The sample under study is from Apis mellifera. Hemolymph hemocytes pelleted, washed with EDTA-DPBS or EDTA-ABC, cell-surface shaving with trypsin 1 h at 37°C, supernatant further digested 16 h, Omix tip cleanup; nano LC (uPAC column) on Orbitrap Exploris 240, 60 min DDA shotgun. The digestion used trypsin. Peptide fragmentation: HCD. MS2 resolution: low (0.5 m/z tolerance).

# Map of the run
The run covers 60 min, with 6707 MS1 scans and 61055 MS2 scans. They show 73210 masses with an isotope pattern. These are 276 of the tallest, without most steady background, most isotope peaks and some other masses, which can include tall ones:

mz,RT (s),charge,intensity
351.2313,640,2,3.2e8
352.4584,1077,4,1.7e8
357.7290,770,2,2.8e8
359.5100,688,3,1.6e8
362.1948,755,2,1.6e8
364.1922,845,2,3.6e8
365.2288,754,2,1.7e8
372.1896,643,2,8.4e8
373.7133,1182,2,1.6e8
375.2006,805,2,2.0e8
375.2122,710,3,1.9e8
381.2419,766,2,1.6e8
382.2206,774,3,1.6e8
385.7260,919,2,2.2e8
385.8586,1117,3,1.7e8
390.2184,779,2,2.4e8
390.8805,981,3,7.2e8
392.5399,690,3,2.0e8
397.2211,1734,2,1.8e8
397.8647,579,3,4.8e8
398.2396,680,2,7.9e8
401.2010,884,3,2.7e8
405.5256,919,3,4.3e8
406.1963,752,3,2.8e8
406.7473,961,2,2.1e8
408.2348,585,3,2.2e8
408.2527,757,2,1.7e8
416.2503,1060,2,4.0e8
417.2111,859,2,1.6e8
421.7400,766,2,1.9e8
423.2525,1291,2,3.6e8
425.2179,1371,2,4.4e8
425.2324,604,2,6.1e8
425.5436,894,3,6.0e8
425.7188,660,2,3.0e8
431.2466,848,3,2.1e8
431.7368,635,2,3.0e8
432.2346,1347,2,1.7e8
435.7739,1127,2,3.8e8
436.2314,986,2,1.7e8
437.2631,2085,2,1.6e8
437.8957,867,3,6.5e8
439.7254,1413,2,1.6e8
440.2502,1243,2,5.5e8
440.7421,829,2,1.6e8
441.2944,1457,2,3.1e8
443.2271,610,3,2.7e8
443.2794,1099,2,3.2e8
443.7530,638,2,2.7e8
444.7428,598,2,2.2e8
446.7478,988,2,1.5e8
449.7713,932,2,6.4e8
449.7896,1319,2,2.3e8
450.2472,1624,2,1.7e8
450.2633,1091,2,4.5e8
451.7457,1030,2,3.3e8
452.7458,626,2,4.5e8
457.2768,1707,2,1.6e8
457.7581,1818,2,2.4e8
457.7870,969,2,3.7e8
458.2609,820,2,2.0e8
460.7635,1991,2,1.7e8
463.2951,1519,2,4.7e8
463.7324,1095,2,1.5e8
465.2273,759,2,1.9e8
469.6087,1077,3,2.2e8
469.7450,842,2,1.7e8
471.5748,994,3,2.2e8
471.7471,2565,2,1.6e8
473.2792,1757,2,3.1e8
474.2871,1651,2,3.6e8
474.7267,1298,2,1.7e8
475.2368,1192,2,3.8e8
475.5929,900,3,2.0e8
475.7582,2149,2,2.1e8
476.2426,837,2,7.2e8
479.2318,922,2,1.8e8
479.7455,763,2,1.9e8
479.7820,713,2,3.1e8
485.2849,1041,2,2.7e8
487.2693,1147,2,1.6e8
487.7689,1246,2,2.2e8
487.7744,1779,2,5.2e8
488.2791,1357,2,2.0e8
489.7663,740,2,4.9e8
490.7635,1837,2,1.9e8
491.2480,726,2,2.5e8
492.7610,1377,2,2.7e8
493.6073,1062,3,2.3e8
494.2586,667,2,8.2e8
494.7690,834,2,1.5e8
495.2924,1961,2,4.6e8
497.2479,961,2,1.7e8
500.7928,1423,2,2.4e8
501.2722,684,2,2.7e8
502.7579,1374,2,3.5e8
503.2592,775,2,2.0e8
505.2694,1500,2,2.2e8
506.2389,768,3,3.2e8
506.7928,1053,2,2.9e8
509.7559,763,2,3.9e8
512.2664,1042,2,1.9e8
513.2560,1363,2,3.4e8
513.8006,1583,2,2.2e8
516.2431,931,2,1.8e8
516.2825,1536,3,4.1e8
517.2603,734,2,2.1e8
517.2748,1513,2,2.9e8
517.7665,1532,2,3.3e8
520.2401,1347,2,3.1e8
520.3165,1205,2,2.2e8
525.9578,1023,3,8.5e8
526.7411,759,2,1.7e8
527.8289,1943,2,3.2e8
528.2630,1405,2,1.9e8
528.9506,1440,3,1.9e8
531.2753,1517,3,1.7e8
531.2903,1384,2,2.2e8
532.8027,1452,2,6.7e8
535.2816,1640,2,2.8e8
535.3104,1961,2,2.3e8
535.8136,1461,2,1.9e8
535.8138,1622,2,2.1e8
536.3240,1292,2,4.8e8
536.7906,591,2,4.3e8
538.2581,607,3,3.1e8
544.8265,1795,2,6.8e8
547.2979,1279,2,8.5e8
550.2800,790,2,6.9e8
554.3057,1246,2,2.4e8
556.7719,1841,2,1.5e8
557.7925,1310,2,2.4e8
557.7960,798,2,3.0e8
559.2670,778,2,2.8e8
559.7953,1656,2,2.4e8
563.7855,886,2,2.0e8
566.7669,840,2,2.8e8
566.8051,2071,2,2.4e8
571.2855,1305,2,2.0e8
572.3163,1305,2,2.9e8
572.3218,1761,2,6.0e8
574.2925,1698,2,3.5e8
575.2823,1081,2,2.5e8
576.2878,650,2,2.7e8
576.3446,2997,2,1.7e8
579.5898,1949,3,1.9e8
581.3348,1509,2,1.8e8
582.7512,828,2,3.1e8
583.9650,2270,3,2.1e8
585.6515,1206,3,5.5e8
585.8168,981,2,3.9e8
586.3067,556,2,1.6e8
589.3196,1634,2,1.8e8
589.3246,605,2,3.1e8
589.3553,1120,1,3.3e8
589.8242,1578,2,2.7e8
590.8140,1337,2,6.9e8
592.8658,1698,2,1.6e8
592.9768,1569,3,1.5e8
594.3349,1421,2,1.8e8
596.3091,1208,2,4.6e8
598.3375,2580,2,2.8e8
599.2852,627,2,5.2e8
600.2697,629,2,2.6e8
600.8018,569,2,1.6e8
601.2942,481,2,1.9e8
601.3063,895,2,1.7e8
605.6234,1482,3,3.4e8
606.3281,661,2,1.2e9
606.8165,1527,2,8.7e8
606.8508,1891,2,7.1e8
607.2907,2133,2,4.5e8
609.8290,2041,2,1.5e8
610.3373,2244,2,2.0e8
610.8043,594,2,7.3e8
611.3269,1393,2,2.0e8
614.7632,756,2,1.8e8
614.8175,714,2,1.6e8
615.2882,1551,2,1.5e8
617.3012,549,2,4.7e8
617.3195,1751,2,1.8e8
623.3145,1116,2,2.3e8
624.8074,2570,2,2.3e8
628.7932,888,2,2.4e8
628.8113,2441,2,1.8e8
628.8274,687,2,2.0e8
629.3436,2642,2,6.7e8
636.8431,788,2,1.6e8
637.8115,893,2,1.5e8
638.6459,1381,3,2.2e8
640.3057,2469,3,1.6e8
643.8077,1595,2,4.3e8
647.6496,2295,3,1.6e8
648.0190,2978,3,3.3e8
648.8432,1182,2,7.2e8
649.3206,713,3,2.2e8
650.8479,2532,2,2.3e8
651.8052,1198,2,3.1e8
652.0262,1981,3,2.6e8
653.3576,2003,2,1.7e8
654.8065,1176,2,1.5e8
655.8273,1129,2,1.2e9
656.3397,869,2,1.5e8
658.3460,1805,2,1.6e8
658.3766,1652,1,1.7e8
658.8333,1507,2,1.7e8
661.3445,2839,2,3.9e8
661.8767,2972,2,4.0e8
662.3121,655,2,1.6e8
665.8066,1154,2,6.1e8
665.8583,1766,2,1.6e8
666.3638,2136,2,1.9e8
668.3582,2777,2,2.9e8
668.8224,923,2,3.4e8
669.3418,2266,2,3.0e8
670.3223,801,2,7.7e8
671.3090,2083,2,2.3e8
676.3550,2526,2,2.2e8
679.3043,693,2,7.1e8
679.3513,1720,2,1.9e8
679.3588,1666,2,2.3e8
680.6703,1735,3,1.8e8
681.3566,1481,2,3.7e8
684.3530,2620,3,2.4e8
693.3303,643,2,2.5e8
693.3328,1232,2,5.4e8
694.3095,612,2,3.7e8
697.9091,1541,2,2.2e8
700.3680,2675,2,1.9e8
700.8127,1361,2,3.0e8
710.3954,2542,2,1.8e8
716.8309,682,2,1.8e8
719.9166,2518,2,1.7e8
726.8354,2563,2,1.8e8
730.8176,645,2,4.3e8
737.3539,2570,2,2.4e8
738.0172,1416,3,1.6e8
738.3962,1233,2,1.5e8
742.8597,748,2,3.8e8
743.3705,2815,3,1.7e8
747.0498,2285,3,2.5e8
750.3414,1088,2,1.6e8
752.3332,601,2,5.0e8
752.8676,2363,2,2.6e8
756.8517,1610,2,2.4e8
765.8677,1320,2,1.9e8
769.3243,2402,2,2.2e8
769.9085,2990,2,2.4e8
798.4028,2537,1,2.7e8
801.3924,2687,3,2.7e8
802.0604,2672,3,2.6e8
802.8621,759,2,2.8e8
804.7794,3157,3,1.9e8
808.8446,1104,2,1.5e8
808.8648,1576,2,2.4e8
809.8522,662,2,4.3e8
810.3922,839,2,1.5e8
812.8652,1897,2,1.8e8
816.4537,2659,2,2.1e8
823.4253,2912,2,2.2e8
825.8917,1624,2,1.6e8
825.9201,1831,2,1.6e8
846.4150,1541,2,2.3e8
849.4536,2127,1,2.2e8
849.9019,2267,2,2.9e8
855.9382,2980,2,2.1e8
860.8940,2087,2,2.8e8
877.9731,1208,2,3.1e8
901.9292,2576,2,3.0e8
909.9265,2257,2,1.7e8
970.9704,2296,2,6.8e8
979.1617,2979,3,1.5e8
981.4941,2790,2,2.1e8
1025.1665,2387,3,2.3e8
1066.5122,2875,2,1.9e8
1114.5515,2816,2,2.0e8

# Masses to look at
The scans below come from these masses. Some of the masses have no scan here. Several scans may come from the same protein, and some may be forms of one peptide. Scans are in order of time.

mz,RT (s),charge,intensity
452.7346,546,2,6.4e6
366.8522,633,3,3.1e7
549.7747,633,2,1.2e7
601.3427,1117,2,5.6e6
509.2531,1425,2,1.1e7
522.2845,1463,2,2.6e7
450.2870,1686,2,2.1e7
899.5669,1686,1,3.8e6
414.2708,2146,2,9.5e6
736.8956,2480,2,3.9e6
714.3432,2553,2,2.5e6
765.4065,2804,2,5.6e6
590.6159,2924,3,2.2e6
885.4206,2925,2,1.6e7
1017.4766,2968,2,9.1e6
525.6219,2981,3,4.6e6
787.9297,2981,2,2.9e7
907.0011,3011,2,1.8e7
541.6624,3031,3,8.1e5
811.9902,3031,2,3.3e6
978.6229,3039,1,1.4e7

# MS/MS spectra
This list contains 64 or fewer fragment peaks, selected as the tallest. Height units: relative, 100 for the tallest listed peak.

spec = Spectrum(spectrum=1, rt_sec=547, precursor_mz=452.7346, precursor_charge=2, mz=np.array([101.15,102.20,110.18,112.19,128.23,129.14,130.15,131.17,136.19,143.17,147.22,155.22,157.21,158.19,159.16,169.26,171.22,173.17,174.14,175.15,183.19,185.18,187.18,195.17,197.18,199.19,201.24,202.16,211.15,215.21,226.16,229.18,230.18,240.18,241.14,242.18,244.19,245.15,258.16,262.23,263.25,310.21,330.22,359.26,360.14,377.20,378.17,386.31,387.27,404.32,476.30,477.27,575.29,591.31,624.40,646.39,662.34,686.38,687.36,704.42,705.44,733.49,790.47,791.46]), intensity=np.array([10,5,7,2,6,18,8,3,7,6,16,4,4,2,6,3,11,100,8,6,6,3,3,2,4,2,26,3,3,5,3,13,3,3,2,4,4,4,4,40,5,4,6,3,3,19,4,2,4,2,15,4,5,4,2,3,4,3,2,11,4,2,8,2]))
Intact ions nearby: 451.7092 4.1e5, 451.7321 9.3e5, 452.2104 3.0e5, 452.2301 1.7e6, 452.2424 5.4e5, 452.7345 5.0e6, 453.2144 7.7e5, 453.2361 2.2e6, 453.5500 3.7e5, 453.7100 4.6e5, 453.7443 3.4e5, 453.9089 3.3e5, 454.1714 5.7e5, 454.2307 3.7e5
Candidate sequences: {"TVEVVDDK": "99%"}
From: Cilia- and flagella-associated protein 251-like (107965285, A0A7M7IIN9)
Peak identities: y1-H2O at 129.14, y1 at 147.22, a2 at 173.17, b2-H2O at 183.19, b2 at 201.24, y2-H2O at 244.19, y2 at 262.23, b3 at 330.22, y3-H2O at 359.26, y3 at 377.20, y3 M+1 at 378.17, y4 at 476.30, y4 M+1 at 477.27, y5 at 575.29, y6-H2O at 686.38, y6 at 704.42, y6 M+1 at 705.44

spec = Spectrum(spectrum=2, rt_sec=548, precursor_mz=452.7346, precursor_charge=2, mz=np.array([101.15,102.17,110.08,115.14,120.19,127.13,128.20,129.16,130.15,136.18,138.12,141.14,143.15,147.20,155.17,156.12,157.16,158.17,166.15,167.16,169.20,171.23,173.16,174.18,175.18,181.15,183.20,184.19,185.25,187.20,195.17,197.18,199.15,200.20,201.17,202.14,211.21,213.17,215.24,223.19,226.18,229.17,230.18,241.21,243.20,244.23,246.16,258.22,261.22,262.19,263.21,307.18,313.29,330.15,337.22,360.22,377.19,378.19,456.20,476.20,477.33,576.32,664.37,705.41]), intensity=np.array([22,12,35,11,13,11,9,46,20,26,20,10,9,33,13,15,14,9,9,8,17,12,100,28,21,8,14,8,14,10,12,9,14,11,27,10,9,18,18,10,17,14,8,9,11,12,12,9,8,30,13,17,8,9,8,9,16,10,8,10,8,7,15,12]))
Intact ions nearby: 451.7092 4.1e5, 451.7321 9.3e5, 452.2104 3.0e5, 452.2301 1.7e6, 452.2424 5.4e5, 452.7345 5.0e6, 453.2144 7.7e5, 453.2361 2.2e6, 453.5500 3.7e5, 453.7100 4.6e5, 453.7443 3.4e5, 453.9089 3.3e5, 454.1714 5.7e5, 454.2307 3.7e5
Same precursor as scan 1 and at about the same time. Recurring here: scan 1's b2, b3, y1, y2, y3 and y4.
Candidate sequences: {"TVEVVDDK": "99%"}
From: Cilia- and flagella-associated protein 251-like (107965285, A0A7M7IIN9)
Peak identities: y1-H2O at 129.16, y1 at 147.20, a2 at 173.16, b2-H2O at 183.20, b2 at 201.17, y2 at 262.19, b3 at 330.15, y3-NH3 at 360.22, y3 at 377.19, y4 at 476.20

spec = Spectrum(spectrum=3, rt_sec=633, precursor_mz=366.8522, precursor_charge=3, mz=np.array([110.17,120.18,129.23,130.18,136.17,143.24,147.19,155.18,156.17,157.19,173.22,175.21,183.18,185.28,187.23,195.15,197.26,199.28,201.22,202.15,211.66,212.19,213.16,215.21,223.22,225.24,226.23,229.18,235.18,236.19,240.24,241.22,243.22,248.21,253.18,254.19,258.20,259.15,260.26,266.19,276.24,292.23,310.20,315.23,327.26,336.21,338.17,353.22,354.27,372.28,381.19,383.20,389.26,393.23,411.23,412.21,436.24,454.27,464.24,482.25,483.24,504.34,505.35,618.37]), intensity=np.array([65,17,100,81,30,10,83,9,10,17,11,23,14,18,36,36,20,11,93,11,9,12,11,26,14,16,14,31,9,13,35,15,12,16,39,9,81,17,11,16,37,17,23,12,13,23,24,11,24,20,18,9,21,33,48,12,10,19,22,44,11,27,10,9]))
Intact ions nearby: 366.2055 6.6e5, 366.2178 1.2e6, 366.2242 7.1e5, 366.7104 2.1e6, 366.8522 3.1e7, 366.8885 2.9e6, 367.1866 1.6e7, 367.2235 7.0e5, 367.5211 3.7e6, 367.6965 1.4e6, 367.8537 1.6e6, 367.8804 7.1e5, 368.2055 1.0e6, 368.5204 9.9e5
Candidate sequences: {"TDHGAIDLEK": "99%"}
From: Cilia- and flagella-associated protein 251-like (107965285, A0A7M7IIN9)
Peak identities: immonium H at 110.17, y1-H2O at 129.23, y1 at 147.19, y3^2 at 195.15, y2 at 276.24, b3 at 354.27, y3-NH3 at 372.28, y3 at 389.26, b4-H2O at 393.23, b4 at 411.23, b4 M+1 at 412.21, b5 at 482.25, b5 M+1 at 483.24, y4 at 504.34, y4 M+1 at 505.35

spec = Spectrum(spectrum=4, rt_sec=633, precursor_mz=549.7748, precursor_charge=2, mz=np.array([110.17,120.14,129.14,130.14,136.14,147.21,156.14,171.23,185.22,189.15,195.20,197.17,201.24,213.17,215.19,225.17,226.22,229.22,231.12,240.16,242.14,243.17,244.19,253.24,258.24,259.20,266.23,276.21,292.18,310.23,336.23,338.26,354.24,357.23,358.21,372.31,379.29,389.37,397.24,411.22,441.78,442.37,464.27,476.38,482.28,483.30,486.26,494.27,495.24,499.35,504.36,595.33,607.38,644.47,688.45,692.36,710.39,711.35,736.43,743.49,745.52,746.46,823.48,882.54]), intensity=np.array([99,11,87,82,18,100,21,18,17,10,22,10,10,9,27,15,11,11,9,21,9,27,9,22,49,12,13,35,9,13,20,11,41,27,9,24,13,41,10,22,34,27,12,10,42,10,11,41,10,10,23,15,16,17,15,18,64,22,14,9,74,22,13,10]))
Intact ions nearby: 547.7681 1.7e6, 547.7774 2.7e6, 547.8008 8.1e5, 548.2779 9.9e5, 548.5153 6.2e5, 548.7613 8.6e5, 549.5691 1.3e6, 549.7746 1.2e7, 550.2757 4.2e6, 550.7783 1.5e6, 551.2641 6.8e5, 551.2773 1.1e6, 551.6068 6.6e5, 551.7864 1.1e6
The same neutral mass as scan 3, in a different charge state and at about the same time. Shared peaks include scan 3's b3, b4, b5, y1, y2, y3 and y4.
Candidate sequences: {"TDHGAIDLEK": "99%"}
From: Cilia- and flagella-associated protein 251-like (107965285, A0A7M7IIN9)
Peak identities: immonium H at 110.17, y1-H2O at 129.14, y1 at 147.21, a2 at 189.15, y2-H2O at 258.24, y2 at 276.21, b3-H2O at 336.23, b3 at 354.24, y3-NH3 at 372.31, y3 at 389.37, b4 at 411.22, y8^2 at 441.78, b5-H2O at 464.27, b5 at 482.28, b5 M+1 at 483.30, y9^2 at 499.35, y4 at 504.36, b6 at 595.33, y6 at 688.45, b7-H2O at 692.36, b7 at 710.39, b7 M+1 at 711.35, y7 at 745.52, y7 M+1 at 746.46, b8 at 823.48, y8 at 882.54

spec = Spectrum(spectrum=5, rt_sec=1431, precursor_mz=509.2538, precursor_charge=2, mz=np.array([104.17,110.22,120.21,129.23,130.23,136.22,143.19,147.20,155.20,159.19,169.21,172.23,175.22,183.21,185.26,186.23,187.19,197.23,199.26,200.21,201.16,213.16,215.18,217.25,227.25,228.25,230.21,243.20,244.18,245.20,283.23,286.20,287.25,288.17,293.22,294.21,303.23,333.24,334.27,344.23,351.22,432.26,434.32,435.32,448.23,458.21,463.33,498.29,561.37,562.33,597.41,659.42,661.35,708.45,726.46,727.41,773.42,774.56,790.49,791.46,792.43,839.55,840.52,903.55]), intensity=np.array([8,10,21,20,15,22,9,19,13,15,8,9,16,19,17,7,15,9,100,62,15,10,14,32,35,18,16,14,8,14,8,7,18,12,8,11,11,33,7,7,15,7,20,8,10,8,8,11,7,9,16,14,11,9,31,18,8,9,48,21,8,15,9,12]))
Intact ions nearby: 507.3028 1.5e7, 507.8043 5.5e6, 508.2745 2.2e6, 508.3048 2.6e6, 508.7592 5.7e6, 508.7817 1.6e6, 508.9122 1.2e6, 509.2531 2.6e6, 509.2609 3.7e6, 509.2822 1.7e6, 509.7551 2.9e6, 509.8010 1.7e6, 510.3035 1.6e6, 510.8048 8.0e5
Candidate sequences: {"NLNDLDWK": "95%"}
From: Cilia- and flagella-associated protein 251-like (107965285, A0A7M7IIN9)
Peak identities: y1-H2O at 129.23, y1 at 147.20, immonium W at 159.19, y2 at 333.24, y3 at 448.23, y4 at 561.37, y5-NH3 at 659.42, y6-NH3 at 773.42, y6 at 790.49, y6 M+1 at 791.46, y7 at 903.55

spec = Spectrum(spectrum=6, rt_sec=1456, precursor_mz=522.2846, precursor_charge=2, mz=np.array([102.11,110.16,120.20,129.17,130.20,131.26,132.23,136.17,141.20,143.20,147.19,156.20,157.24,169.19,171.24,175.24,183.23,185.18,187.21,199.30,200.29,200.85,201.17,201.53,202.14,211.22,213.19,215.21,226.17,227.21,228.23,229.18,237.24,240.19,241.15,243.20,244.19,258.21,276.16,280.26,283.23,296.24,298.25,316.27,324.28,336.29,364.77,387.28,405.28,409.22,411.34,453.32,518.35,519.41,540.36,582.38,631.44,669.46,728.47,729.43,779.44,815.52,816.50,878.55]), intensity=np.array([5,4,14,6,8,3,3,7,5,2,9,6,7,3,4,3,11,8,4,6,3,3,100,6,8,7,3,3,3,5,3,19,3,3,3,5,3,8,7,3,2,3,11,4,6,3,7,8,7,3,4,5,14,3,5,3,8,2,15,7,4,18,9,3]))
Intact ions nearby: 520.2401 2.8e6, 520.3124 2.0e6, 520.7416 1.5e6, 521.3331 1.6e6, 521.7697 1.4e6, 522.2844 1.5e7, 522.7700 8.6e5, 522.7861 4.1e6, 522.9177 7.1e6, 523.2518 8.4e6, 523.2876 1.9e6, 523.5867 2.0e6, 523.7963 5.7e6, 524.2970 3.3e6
Candidate sequences: {"DISPLLEEK": "99%"}
From: Cilia- and flagella-associated protein 251-like (107965285, A0A7M7IIN9)
Peak identities: y1-H2O at 129.17, y1-NH3 at 130.20, y1 at 147.19, a2 at 201.17, b2-H2O at 211.22, b2 at 229.18, y2-H2O at 258.21, y2 at 276.16, b3-H2O at 298.25, y3-H2O at 387.28, y3 at 405.28, y4 at 518.35, y4 M+1 at 519.41, y5 at 631.44, y6 at 728.47, y6 M+1 at 729.43, y7 at 815.52, y7 M+1 at 816.50

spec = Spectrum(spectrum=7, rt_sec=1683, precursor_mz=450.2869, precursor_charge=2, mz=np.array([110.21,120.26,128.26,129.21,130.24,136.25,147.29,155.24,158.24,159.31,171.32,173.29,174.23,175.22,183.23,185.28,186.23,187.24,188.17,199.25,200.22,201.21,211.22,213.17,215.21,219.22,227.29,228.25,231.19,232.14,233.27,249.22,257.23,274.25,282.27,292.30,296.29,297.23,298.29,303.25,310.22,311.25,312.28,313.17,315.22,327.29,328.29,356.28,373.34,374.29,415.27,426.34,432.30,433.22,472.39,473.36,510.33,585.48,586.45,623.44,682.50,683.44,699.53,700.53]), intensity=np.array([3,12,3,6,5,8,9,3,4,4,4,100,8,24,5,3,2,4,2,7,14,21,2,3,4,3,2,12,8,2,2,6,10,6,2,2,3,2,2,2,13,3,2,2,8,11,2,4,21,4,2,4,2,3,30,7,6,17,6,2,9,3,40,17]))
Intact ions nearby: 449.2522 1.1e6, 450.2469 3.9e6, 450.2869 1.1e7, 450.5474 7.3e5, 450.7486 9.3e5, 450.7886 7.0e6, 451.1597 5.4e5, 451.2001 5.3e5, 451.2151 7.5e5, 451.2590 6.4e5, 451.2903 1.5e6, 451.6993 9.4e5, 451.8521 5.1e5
Candidate sequences: {"SLNLVVVR": "99%"}
From: Cilia- and flagella-associated protein 251-like (107965285, A0A7M7IIN9)
Peak identities: a2 at 173.29, y1 at 175.22, b2-H2O at 183.23, b2 at 201.21, y2-NH3 at 257.23, y2 at 274.25, b3-NH3 at 298.29, b3 at 315.22, y3-NH3 at 356.28, y3 at 373.34, y3 M+1 at 374.29, y4 at 472.39, y4 M+1 at 473.36, b5-NH3 at 510.33, y5 at 585.48, y5 M+1 at 586.45, y6-NH3 at 682.50, y6-NH3 M+1 at 683.44, y6 at 699.53, y6 M+1 at 700.53

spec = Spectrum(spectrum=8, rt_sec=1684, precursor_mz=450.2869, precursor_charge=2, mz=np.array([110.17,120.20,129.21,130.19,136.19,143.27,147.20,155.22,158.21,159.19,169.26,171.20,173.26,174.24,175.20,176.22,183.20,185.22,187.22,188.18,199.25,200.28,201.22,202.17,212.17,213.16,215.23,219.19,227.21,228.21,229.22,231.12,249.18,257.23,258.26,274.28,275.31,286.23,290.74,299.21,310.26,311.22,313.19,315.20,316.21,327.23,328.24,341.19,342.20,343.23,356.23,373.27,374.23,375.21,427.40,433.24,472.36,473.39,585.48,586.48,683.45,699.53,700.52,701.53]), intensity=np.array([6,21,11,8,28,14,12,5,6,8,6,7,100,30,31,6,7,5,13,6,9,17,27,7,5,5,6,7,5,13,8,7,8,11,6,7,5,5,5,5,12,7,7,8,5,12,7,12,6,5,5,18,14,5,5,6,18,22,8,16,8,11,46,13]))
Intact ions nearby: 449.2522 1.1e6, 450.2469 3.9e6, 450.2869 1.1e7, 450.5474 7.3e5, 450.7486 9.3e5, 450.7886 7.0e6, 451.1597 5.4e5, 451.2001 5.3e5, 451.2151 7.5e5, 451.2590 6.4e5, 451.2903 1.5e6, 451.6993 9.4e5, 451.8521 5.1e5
The same precursor as scan 7 and at about the same time. Shared peaks include that scan's b2, b3, y1, y2, y3, y4, y5 and y6.
Candidate sequences: {"SLNLVVVR": "99%"}
From: Cilia- and flagella-associated protein 251-like (107965285, A0A7M7IIN9)
Peak identities: y1-NH3 at 158.21, a2 at 173.26, y1 at 175.20, b2-H2O at 183.20, b2 at 201.22, y2-NH3 at 257.23, y2 at 274.28, b3 at 315.20, y3 at 373.27, y4 at 472.36, y5 at 585.48, y6 at 699.53

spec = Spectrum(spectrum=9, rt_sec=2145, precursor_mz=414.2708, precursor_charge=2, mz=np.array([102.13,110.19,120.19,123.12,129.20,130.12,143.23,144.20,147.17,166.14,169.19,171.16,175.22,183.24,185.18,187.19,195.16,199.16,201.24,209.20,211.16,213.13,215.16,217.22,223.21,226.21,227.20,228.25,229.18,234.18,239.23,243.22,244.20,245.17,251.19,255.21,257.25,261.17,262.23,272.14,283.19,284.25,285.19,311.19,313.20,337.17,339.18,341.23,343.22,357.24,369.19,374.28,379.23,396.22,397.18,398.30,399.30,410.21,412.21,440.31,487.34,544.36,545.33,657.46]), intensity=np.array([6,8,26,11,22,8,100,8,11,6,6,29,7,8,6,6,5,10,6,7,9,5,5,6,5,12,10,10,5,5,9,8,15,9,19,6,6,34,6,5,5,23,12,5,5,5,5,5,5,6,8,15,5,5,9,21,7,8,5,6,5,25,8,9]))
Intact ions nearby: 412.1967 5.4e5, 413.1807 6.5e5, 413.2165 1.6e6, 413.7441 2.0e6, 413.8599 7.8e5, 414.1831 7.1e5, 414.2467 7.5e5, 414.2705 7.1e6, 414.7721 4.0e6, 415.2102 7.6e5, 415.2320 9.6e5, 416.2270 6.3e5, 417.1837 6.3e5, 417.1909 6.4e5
Candidate sequences: {"GLLGLLNK": "99%"}
From: Cilia- and flagella-associated protein 251-like (107965285, A0A7M7IIN9)
Peak identities: y1-H2O at 129.20, a2 at 143.23, y1 at 147.17, b2 at 171.16, y2-H2O at 243.22, y2-NH3 or y4^2 at 244.20, y2 at 261.17, b3 at 284.25, b4 at 341.23, y3-NH3 at 357.24, y3 at 374.28, y4 at 487.34, y5 at 544.36, y5 M+1 at 545.33, y6 at 657.46

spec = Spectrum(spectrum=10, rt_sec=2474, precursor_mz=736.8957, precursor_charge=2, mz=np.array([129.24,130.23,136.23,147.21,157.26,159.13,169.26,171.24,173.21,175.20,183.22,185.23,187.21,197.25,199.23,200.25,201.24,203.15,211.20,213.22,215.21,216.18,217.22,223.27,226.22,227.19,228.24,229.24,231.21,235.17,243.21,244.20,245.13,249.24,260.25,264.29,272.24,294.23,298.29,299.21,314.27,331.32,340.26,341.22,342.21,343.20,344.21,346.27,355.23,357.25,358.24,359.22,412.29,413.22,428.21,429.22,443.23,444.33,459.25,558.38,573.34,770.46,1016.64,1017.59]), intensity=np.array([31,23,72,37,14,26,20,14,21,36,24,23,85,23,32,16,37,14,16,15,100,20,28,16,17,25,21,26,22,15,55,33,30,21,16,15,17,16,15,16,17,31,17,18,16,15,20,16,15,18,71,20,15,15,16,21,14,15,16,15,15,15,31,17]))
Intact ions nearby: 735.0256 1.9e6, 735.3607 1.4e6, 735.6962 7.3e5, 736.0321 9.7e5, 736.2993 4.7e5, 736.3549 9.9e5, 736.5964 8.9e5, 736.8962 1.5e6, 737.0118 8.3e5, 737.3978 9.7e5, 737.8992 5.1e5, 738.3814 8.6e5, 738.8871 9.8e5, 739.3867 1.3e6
Candidate sequences: {"LEDVTDELNIALK": "99%"}
From: Cilia- and flagella-associated protein 251-like (107965285, A0A7M7IIN9)
Peak identities: y1-H2O at 129.24, y1 at 147.21, a2 at 215.21, b2 at 243.21, y2 at 260.25, y3-NH3 at 314.27, y3 at 331.32, b3-H2O at 340.26, b3 at 358.24, b3 M+1 at 359.22, a4 at 429.22, y4 at 444.33, b5 or y5 at 558.38, y9 at 1016.64, y9 M+1 at 1017.59

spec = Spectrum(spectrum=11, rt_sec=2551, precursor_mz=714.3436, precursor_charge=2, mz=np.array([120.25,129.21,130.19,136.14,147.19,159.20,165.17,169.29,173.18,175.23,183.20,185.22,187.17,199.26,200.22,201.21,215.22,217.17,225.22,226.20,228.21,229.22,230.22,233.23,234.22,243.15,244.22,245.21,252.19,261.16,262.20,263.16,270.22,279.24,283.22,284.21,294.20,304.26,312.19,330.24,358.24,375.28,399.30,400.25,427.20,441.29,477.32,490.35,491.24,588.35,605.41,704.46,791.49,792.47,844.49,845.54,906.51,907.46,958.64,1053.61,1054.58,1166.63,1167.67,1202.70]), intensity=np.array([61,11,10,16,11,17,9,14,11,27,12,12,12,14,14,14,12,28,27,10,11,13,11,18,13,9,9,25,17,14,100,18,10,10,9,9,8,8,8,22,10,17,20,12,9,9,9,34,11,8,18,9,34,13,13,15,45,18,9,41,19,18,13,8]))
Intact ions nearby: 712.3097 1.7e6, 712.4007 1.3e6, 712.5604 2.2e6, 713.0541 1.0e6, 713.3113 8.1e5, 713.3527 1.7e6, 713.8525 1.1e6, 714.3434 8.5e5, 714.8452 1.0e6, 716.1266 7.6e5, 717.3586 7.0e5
Candidate sequences: {"FNLFDSVDSVER": "99%"}
From: Cilia- and flagella-associated protein 251-like (107965285, A0A7M7IIN9)
Peak identities: y1 at 175.23, b2-H2O at 244.22, b2-NH3 at 245.21, b2 at 262.20, y2 at 304.26, b3-NH3 at 358.24, b3 at 375.28, y4 at 490.35, y4 M+1 at 491.24, y5-NH3 at 588.35, y5 at 605.41, y6 at 704.46, y7 at 791.49, y7 M+1 at 792.47, y8 at 906.51, y8 M+1 at 907.46, y9 at 1053.61, y9 M+1 at 1054.58, y10 at 1166.63, y10 M+1 at 1167.67

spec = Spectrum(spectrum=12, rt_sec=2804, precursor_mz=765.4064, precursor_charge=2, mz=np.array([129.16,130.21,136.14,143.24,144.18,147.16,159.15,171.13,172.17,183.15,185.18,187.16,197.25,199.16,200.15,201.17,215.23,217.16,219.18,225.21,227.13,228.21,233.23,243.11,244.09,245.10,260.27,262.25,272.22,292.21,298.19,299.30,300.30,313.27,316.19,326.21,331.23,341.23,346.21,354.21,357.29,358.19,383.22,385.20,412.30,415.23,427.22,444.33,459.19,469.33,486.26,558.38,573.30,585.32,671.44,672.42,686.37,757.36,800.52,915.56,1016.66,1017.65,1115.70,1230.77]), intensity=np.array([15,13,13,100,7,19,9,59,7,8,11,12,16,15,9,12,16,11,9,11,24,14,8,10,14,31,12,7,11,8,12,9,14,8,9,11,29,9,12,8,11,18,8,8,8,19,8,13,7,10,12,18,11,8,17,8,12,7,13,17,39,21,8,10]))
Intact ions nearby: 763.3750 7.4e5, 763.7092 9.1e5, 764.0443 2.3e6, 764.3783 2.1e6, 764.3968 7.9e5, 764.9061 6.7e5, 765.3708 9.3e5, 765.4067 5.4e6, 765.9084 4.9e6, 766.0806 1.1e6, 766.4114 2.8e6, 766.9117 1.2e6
Against scan 10, the neutral mass is about 57.02 Da heavier. The peaks in common include that scan's y1, y2, y3, y4 and y9. Shifted by that mass: scan 10's b2 to 300.30 (b3 here), b3 to 415.23 (b4 here).
Candidate sequences: {"GLEDVTDELNIALK": "99%"}
From: Cilia- and flagella-associated protein 251-like (107965285, A0A7M7IIN9)
Peak identities: y1-H2O at 129.16, a2 at 143.24, y1 at 147.16, b2 at 171.13, y2 at 260.27, a3 at 272.22, b3 at 300.30, y3-H2O at 313.27, y3 at 331.23, b4 at 415.23, y4 at 444.33, a5 at 486.26, y5 at 558.38, y6 at 671.44, y6 M+1 at 672.42, y7 at 800.52, y8 at 915.56, y9 at 1016.66, y9 M+1 at 1017.65, y10 at 1115.70, y11 at 1230.77

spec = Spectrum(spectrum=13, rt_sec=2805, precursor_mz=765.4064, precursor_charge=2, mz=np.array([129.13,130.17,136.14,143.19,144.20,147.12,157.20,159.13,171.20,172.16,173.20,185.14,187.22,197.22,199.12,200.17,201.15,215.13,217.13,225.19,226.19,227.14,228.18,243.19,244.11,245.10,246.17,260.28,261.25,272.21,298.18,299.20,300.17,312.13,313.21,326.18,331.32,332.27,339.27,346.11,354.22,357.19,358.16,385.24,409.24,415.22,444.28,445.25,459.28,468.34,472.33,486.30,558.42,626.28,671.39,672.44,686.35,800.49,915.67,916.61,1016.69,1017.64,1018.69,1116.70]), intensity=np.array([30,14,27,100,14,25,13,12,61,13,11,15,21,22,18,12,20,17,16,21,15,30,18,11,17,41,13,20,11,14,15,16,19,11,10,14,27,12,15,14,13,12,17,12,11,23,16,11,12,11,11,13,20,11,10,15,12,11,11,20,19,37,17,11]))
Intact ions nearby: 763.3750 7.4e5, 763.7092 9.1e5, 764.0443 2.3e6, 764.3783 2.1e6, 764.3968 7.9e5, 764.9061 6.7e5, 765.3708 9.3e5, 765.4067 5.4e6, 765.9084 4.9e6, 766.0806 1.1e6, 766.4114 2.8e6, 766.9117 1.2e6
The same precursor as scan 12 and at about the same time. Recurring here: scan 12's y1, y2, y3, y4, y5, y7, y8 and y9.
Candidate sequences: {"GLEDVTDELNIALK": "99%"}
From: Cilia- and flagella-associated protein 251-like (107965285, A0A7M7IIN9)
Peak identities: y1-H2O at 129.13, a2 at 143.19, y1 at 147.12, b2 at 171.20, y2-NH3 at 243.19, y2 at 260.28, a3 at 272.21, b3 at 300.17, y3 at 331.32, b4 at 415.22, y4 at 444.28, a5 at 486.30, y5 at 558.42, y6 or y12-H2O^2 at 671.39, y7 at 800.49, y8 at 915.67, y9 at 1016.69

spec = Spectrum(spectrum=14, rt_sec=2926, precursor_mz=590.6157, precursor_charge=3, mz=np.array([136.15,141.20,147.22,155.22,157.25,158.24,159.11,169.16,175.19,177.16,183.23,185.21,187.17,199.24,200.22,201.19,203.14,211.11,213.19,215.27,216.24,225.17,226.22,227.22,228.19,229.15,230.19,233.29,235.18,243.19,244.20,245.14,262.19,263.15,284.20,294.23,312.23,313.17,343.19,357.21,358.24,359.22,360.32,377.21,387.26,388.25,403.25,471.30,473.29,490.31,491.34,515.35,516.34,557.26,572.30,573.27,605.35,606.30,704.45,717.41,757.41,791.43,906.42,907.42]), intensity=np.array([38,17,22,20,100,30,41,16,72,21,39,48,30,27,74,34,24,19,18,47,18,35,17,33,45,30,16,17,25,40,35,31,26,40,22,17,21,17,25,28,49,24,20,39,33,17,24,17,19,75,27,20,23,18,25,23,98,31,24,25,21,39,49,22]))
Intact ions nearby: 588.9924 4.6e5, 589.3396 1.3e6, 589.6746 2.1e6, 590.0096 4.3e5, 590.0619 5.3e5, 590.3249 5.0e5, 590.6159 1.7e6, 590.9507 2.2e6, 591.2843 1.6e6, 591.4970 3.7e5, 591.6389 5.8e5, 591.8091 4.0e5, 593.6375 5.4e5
Against scan 11, the neutral mass is about 342.15 Da heavier. Recurring here: that scan's y1, y5, y6, y7 and y8. Moved by the same mass: that scan's b3 to 717.41 (b6 here).
Candidate sequences: {"NIDFNLFDSVDSVER": "99%"}
From: Cilia- and flagella-associated protein 251-like (107965285, A0A7M7IIN9)
Peak identities: y1-H2O at 157.25, y1 at 175.19, a2 at 200.22, b2-NH3 at 211.11, b2 at 228.19, b3 at 343.19, y3 at 403.25, b4-NH3 or y4-NH3 at 473.29, y4 or b4 at 490.31, y5 at 605.35, y5 M+1 at 606.30, y6 at 704.45, b6 at 717.41, y7 at 791.43, y8 at 906.42, y8 M+1 at 907.42

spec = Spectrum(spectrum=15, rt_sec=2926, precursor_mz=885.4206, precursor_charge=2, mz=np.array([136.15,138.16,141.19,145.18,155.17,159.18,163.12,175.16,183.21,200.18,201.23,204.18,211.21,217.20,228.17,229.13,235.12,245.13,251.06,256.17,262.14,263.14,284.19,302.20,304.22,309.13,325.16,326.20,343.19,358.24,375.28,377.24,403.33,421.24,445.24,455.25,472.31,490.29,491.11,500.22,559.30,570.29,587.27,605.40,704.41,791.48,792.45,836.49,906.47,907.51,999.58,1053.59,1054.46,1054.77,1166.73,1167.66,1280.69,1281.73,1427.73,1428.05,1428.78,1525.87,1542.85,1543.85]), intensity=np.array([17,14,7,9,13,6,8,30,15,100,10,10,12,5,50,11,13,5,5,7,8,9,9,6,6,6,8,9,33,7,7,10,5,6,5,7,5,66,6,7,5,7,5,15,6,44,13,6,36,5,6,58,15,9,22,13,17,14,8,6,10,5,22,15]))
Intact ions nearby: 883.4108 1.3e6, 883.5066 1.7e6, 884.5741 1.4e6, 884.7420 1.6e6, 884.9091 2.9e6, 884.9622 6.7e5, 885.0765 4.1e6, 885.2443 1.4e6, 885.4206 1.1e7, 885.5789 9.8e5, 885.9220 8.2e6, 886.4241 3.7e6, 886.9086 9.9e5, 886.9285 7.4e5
The same neutral mass as scan 14, at another charge and at about the same time. Shared peaks include scan 14's b2, b3, y1, y3, y5, y6, y7 and y8.
Candidate sequences: {"NIDFNLFDSVDSVER": "99%"}
From: Cilia- and flagella-associated protein 251-like (107965285, A0A7M7IIN9)
Peak identities: y1 at 175.16, a2 at 200.18, b2-NH3 at 211.21, b2 at 228.17, y2 at 304.22, b3-H2O at 325.16, b3-NH3 at 326.20, b3 at 343.19, y3 at 403.33, y4 or b4 at 490.29, y5 at 605.40, y6 at 704.41, y7 at 791.48, y7 M+1 at 792.45, a7 at 836.49, y8 at 906.47, y8 M+1 at 907.51, y9 at 1053.59, y9 M+1 at 1054.46, y10 at 1166.73, y10 M+1 at 1167.66, y11 or b11 at 1280.69, y12 at 1427.73, y13-NH3 at 1525.87, y13 at 1542.85, y13 M+1 at 1543.85

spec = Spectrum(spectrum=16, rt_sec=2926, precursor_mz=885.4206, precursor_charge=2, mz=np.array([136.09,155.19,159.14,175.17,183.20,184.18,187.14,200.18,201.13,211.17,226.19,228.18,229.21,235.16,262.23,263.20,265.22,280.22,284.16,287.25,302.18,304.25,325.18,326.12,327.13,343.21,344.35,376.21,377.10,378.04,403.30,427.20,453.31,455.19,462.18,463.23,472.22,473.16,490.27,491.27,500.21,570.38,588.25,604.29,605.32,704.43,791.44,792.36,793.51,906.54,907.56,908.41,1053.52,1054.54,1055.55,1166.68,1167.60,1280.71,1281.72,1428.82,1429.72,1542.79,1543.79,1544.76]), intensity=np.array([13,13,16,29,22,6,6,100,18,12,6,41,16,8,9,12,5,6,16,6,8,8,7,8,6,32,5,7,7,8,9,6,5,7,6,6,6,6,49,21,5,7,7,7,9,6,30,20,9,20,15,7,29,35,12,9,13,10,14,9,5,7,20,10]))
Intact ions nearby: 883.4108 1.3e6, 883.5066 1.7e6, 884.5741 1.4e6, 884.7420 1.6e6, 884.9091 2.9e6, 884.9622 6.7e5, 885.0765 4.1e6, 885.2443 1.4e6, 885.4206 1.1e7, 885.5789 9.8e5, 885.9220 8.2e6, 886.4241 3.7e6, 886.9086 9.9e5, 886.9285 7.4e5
Same precursor as scan 15 and at about the same time. Shared peaks include scan 15's y3, y5, y6, y7, y8, y9, y10 and y13.
Candidate sequences: {"NIDFNLFDSVDSVER": "99%"}
From: Cilia- and flagella-associated protein 251-like (107965285, A0A7M7IIN9)
Peak identities: y1 at 175.17, a2 at 200.18, b2-NH3 at 211.17, b2 at 228.18, y2-NH3 at 287.25, y2 at 304.25, b3-H2O at 325.18, b3-NH3 at 326.12, b3 at 343.21, y3 at 403.30, a4 at 462.18, b4-H2O at 472.22, y4 or b4 at 490.27, y5-NH3 at 588.25, b5 at 604.29, y5 at 605.32, y6 at 704.43, y7 at 791.44, y8 at 906.54, y9 at 1053.52, y10 at 1166.68, y11 or b11 at 1280.71, y13 at 1542.79

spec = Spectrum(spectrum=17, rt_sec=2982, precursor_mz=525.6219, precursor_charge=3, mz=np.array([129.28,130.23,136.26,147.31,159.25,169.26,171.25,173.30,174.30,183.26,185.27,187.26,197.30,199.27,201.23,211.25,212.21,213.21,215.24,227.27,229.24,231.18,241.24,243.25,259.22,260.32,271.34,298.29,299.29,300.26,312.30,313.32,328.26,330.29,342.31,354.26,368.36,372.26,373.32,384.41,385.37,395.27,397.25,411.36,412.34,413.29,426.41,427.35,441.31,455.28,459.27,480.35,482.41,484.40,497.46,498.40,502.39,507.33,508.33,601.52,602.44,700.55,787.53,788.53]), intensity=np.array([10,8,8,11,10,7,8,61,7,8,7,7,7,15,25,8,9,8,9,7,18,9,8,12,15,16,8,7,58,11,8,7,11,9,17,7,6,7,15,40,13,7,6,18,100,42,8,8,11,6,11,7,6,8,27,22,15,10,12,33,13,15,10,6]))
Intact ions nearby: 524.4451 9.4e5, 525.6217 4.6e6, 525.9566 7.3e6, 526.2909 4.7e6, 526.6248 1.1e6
Candidate sequences: {"SLEELDTSVVELLK": "99%"}
From: Cilia- and flagella-associated protein 251-like (107965285, A0A7M7IIN9)
Peak identities: y1 at 147.31, a2 at 173.30, b2-H2O at 183.26, y3^2 at 187.26, b2 at 201.23, y2-NH3 at 243.25, y2 at 260.32, b3-H2O at 312.30, b3 at 330.29, y3 at 373.32, b4-H2O at 441.31, b4 at 459.27, y4-H2O at 484.40, y4 at 502.39, y5 at 601.52, y5 M+1 at 602.44, y6 at 700.55, y7 at 787.53

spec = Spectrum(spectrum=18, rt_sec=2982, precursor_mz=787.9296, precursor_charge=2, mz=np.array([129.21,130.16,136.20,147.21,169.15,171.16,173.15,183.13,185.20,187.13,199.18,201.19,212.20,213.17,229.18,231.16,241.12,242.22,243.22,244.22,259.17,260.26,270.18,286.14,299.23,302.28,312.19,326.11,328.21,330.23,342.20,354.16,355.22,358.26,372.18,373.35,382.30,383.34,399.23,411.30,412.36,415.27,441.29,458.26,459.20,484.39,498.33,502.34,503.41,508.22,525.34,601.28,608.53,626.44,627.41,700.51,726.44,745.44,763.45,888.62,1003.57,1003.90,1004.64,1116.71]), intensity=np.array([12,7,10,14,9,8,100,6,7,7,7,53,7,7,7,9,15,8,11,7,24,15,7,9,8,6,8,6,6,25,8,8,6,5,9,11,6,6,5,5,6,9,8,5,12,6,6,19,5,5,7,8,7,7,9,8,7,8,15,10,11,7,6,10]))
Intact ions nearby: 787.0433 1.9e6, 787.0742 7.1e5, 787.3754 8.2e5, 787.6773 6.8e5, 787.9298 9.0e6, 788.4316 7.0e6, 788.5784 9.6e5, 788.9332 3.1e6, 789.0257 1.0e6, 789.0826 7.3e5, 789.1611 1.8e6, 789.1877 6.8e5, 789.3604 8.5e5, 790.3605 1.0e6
The same neutral mass as scan 17, at another charge and at about the same time. The peaks in common include scan 17's b2, b3, b4, y1, y2, y3, y4 and y6.
Candidate sequences: {"SLEELDTSVVELLK": "99%"}
From: Cilia- and flagella-associated protein 251-like (107965285, A0A7M7IIN9)
Peak identities: y1-H2O at 129.21, y1 at 147.21, a2 at 173.15, b2-H2O at 183.13, b2 at 201.19, y2-NH3 at 243.22, y2 at 260.26, a3 at 302.28, b3-H2O at 312.19, b3 at 330.23, y3 at 373.35, b4-H2O at 441.29, b4 at 459.20, y4-H2O at 484.39, y4 at 502.34, y4 M+1 at 503.41, y6 at 700.51, y8 at 888.62, y9 at 1003.57, y10 at 1116.71

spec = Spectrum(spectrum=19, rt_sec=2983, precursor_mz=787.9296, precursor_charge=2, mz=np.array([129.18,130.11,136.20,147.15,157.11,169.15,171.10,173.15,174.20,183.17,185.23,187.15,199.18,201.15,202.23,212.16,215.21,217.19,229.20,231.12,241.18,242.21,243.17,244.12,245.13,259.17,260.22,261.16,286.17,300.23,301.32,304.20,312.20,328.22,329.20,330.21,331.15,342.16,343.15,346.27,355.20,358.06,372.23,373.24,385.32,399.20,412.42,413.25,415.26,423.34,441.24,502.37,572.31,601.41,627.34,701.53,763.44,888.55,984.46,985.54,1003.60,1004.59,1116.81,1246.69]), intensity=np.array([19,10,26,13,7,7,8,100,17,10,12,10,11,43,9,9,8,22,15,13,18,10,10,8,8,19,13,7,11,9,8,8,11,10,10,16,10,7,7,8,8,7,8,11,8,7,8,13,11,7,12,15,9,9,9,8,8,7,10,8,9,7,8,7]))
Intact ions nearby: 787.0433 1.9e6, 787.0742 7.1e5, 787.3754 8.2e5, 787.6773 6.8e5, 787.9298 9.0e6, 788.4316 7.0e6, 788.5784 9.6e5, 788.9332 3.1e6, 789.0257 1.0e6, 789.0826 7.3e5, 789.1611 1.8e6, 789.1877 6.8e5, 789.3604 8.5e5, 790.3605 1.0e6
Same precursor as scan 18 and at about the same time. Shared peaks include that scan's b3, y1, y2, y3, y4, y8, y9 and y10.
Candidate sequences: {"SLEELDTSVVELLK": "99%"}
From: Cilia- and flagella-associated protein 251-like (107965285, A0A7M7IIN9)
Peak identities: y1-H2O at 129.18, y1 at 147.15, a2 at 173.15, b2-H2O at 183.17, b2 at 201.15, y2-NH3 at 243.17, y2 at 260.22, b3-H2O at 312.20, b3 at 330.21, y3 at 373.24, y7-H2O^2 at 385.32, b4-H2O at 441.24, y4 at 502.37, b5 at 572.31, y5 at 601.41, y8 at 888.55, y9 at 1003.60, y9 M+1 at 1004.59, y10 at 1116.81

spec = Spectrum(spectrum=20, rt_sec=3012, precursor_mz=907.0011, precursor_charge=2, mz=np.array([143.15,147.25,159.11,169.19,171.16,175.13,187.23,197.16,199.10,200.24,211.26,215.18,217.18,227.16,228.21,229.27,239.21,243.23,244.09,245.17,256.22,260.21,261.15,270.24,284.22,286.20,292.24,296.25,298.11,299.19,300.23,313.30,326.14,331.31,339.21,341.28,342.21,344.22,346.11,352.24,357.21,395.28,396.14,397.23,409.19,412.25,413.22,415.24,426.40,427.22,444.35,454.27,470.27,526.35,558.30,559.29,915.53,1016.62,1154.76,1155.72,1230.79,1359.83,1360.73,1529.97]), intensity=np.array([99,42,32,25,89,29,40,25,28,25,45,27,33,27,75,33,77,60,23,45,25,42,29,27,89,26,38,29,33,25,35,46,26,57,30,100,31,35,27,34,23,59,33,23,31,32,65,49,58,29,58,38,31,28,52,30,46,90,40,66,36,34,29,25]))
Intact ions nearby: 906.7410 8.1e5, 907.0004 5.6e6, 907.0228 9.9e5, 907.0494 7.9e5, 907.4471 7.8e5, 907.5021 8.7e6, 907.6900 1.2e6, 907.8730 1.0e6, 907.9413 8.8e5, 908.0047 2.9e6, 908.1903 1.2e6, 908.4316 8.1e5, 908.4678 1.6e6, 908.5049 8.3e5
Against scan 12, this peptide measures about 283.19 Da heavier. The peaks in common include that scan's y1, y2, y3, y4, y5, y8, y9 and y11.
Candidate sequences: {"GLLGLEDVTDELNIALK": "99%"}
From: Cilia- and flagella-associated protein 251-like (107965285, A0A7M7IIN9)
Peak identities: a2 at 143.15, y1 at 147.25, b2 at 171.16, a3 at 256.22, y2 at 260.21, b3 at 284.22, y3-H2O or a4 at 313.30, y3 at 331.31, b4 at 341.28, y4-H2O or a5 at 426.40, y4 at 444.35, b5 at 454.27, y5 at 558.30, y8 at 915.53, y9 at 1016.62, y11 at 1230.79, y12 at 1359.83, y12 M+1 at 1360.73, y14 at 1529.97

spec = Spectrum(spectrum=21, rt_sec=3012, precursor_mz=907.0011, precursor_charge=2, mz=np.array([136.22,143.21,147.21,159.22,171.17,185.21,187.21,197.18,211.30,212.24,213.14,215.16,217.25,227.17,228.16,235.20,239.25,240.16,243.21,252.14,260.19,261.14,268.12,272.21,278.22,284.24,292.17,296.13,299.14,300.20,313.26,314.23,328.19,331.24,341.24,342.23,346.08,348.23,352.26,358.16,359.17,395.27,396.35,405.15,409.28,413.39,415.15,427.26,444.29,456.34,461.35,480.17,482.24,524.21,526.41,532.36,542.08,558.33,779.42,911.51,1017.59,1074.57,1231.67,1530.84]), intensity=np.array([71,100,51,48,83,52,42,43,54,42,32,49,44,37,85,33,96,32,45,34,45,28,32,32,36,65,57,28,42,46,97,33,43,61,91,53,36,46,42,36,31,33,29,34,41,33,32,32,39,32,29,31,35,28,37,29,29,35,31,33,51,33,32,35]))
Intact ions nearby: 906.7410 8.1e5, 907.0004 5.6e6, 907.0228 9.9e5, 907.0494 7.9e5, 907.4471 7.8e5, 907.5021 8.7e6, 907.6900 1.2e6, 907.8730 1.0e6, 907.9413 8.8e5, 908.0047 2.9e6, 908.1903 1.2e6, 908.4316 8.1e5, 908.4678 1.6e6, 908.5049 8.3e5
Same precursor as scan 20 and at about the same time. The peaks in common include scan 20's b2, b3, b4, y1, y2, y3 and y4.
Candidate sequences: {"GLLGLEDVTDELNIALK": "99%"}
From: Cilia- and flagella-associated protein 251-like (107965285, A0A7M7IIN9)
Peak identities: a2 at 143.21, y1 at 147.21, b2 at 171.17, y2 at 260.19, b3 at 284.24, y3-H2O or a4 at 313.26, y3 at 331.24, b4 at 341.24, y4 at 444.29, y5 or y10^2 at 558.33, b8-H2O at 779.42

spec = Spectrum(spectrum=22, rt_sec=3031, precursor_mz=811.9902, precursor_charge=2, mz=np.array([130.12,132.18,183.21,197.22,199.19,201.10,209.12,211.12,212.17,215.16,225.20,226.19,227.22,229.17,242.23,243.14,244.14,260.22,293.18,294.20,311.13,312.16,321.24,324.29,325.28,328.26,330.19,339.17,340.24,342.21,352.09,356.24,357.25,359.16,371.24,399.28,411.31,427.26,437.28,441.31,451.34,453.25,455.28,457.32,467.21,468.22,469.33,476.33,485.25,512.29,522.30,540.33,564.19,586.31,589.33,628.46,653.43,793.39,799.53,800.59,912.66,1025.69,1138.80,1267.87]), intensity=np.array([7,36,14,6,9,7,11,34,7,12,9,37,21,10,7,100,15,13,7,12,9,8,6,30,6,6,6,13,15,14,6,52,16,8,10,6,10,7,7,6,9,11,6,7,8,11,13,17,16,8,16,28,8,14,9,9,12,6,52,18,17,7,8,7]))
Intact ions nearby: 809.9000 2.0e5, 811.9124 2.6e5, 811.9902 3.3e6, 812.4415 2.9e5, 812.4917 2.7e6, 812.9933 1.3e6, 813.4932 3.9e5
Candidate sequences: {"NQIELLIPLISEIK": "99%"}
From: Cilia- and flagella-associated protein 251-like (107965285, A0A7M7IIN9)
Peak identities: y1-NH3 at 130.12, a2 at 215.16, b2-H2O at 225.20, b2-NH3 at 226.19, y2-H2O at 242.23, b2 at 243.14, y2 at 260.22, a3 at 328.26, b3-NH3 at 339.17, b3 at 356.24, b3 M+1 at 357.25, y3-H2O at 371.24, a4 at 457.32, b4-H2O at 467.21, b4-NH3 at 468.22, y4 at 476.33, b4 at 485.25, y5 at 589.33, y7 at 799.53, y7 M+1 at 800.59, y8 at 912.66, y9 at 1025.69, y10 at 1138.80, y11 at 1267.87

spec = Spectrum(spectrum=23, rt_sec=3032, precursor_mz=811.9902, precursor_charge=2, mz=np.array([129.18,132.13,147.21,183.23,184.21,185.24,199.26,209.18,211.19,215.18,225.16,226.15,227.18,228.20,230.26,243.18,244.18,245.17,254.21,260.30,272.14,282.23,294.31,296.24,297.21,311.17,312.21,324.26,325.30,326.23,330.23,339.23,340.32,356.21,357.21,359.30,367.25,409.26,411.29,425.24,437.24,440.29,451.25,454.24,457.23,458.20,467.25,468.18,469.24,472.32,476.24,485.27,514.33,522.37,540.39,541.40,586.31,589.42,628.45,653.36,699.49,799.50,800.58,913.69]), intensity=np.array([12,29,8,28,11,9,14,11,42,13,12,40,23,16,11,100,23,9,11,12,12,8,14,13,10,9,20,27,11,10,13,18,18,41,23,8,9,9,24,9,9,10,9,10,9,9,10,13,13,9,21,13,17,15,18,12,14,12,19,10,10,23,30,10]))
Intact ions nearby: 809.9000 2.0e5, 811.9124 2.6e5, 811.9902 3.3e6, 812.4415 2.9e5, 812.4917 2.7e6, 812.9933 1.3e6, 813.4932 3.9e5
The same precursor as scan 22 and at about the same time. The peaks in common include scan 22's b2, b3, b4, y2, y4, y5 and y7.
Candidate sequences: {"NQIELLIPLISEIK": "99%"}
From: Cilia- and flagella-associated protein 251-like (107965285, A0A7M7IIN9)
Peak identities: y1-H2O at 129.18, y1 at 147.21, a2 at 215.18, b2-H2O at 225.16, b2-NH3 at 226.15, b2 at 243.18, y2 at 260.30, b3-NH3 at 339.23, b3 at 356.21, b4-H2O at 467.25, b4-NH3 at 468.18, y4 at 476.24, b4 at 485.27, y5 at 589.42, y7 at 799.50

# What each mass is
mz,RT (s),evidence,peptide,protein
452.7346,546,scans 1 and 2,TVEVVDDK,Cilia- and flagella-associated protein 251-like (A0A7M7IIN9)
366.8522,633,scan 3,TDHGAIDLEK,Cilia- and flagella-associated protein 251-like (A0A7M7IIN9)
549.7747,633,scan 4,TDHGAIDLEK,Cilia- and flagella-associated protein 251-like (A0A7M7IIN9)
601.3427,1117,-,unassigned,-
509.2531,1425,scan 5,NLNDLDWK,Cilia- and flagella-associated protein 251-like (A0A7M7IIN9)
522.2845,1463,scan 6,DISPLLEEK,Cilia- and flagella-associated protein 251-like (A0A7M7IIN9)
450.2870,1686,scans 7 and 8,SLNLVVVR,Cilia- and flagella-associated protein 251-like (A0A7M7IIN9)
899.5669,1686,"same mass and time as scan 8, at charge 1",SLNLVVVR,Cilia- and flagella-associated protein 251-like (A0A7M7IIN9)
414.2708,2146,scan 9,GLLGLLNK,Cilia- and flagella-associated protein 251-like (A0A7M7IIN9)
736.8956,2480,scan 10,LEDVTDELNIALK,Cilia- and flagella-associated protein 251-like (A0A7M7IIN9)
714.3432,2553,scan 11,FNLFDSVDSVER,Cilia- and flagella-associated protein 251-like (A0A7M7IIN9)
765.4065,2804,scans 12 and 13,GLEDVTDELNIALK,Cilia- and flagella-associated protein 251-like (A0A7M7IIN9)
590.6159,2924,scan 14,NIDFNLFDSVDSVER,Cilia- and flagella-associated protein 251-like (A0A7M7IIN9)
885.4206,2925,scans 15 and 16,NIDFNLFDSVDSVER,Cilia- and flagella-associated protein 251-like (A0A7M7IIN9)
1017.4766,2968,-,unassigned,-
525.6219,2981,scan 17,SLEELDTSVVELLK,Cilia- and flagella-associated protein 251-like (A0A7M7IIN9)
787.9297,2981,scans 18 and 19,SLEELDTSVVELLK,Cilia- and flagella-associated protein 251-like (A0A7M7IIN9)
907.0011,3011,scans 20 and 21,GLLGLEDVTDELNIALK,Cilia- and flagella-associated protein 251-like (A0A7M7IIN9)
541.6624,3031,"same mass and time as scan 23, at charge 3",NQIELLIPLISEIK,Cilia- and flagella-associated protein 251-like (A0A7M7IIN9)
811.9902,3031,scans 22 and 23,NQIELLIPLISEIK,Cilia- and flagella-associated protein 251-like (A0A7M7IIN9)
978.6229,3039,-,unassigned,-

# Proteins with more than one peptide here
- Scans 1, 2, 3, 4, 5, 6, 7, 8, 9, 10, 11, 12, 13, 14, 15, 16, 17, 18, 19, 20, 21, 22 and 23: 13 peptides of Cilia- and flagella-associated protein 251-like (107965285, A0A7M7IIN9). These scans cover residues 75-82, 97-105, 109-125, 147-160, 167-176, 201-208, 221-228, 256-277 and 280-294 of its 372 residues.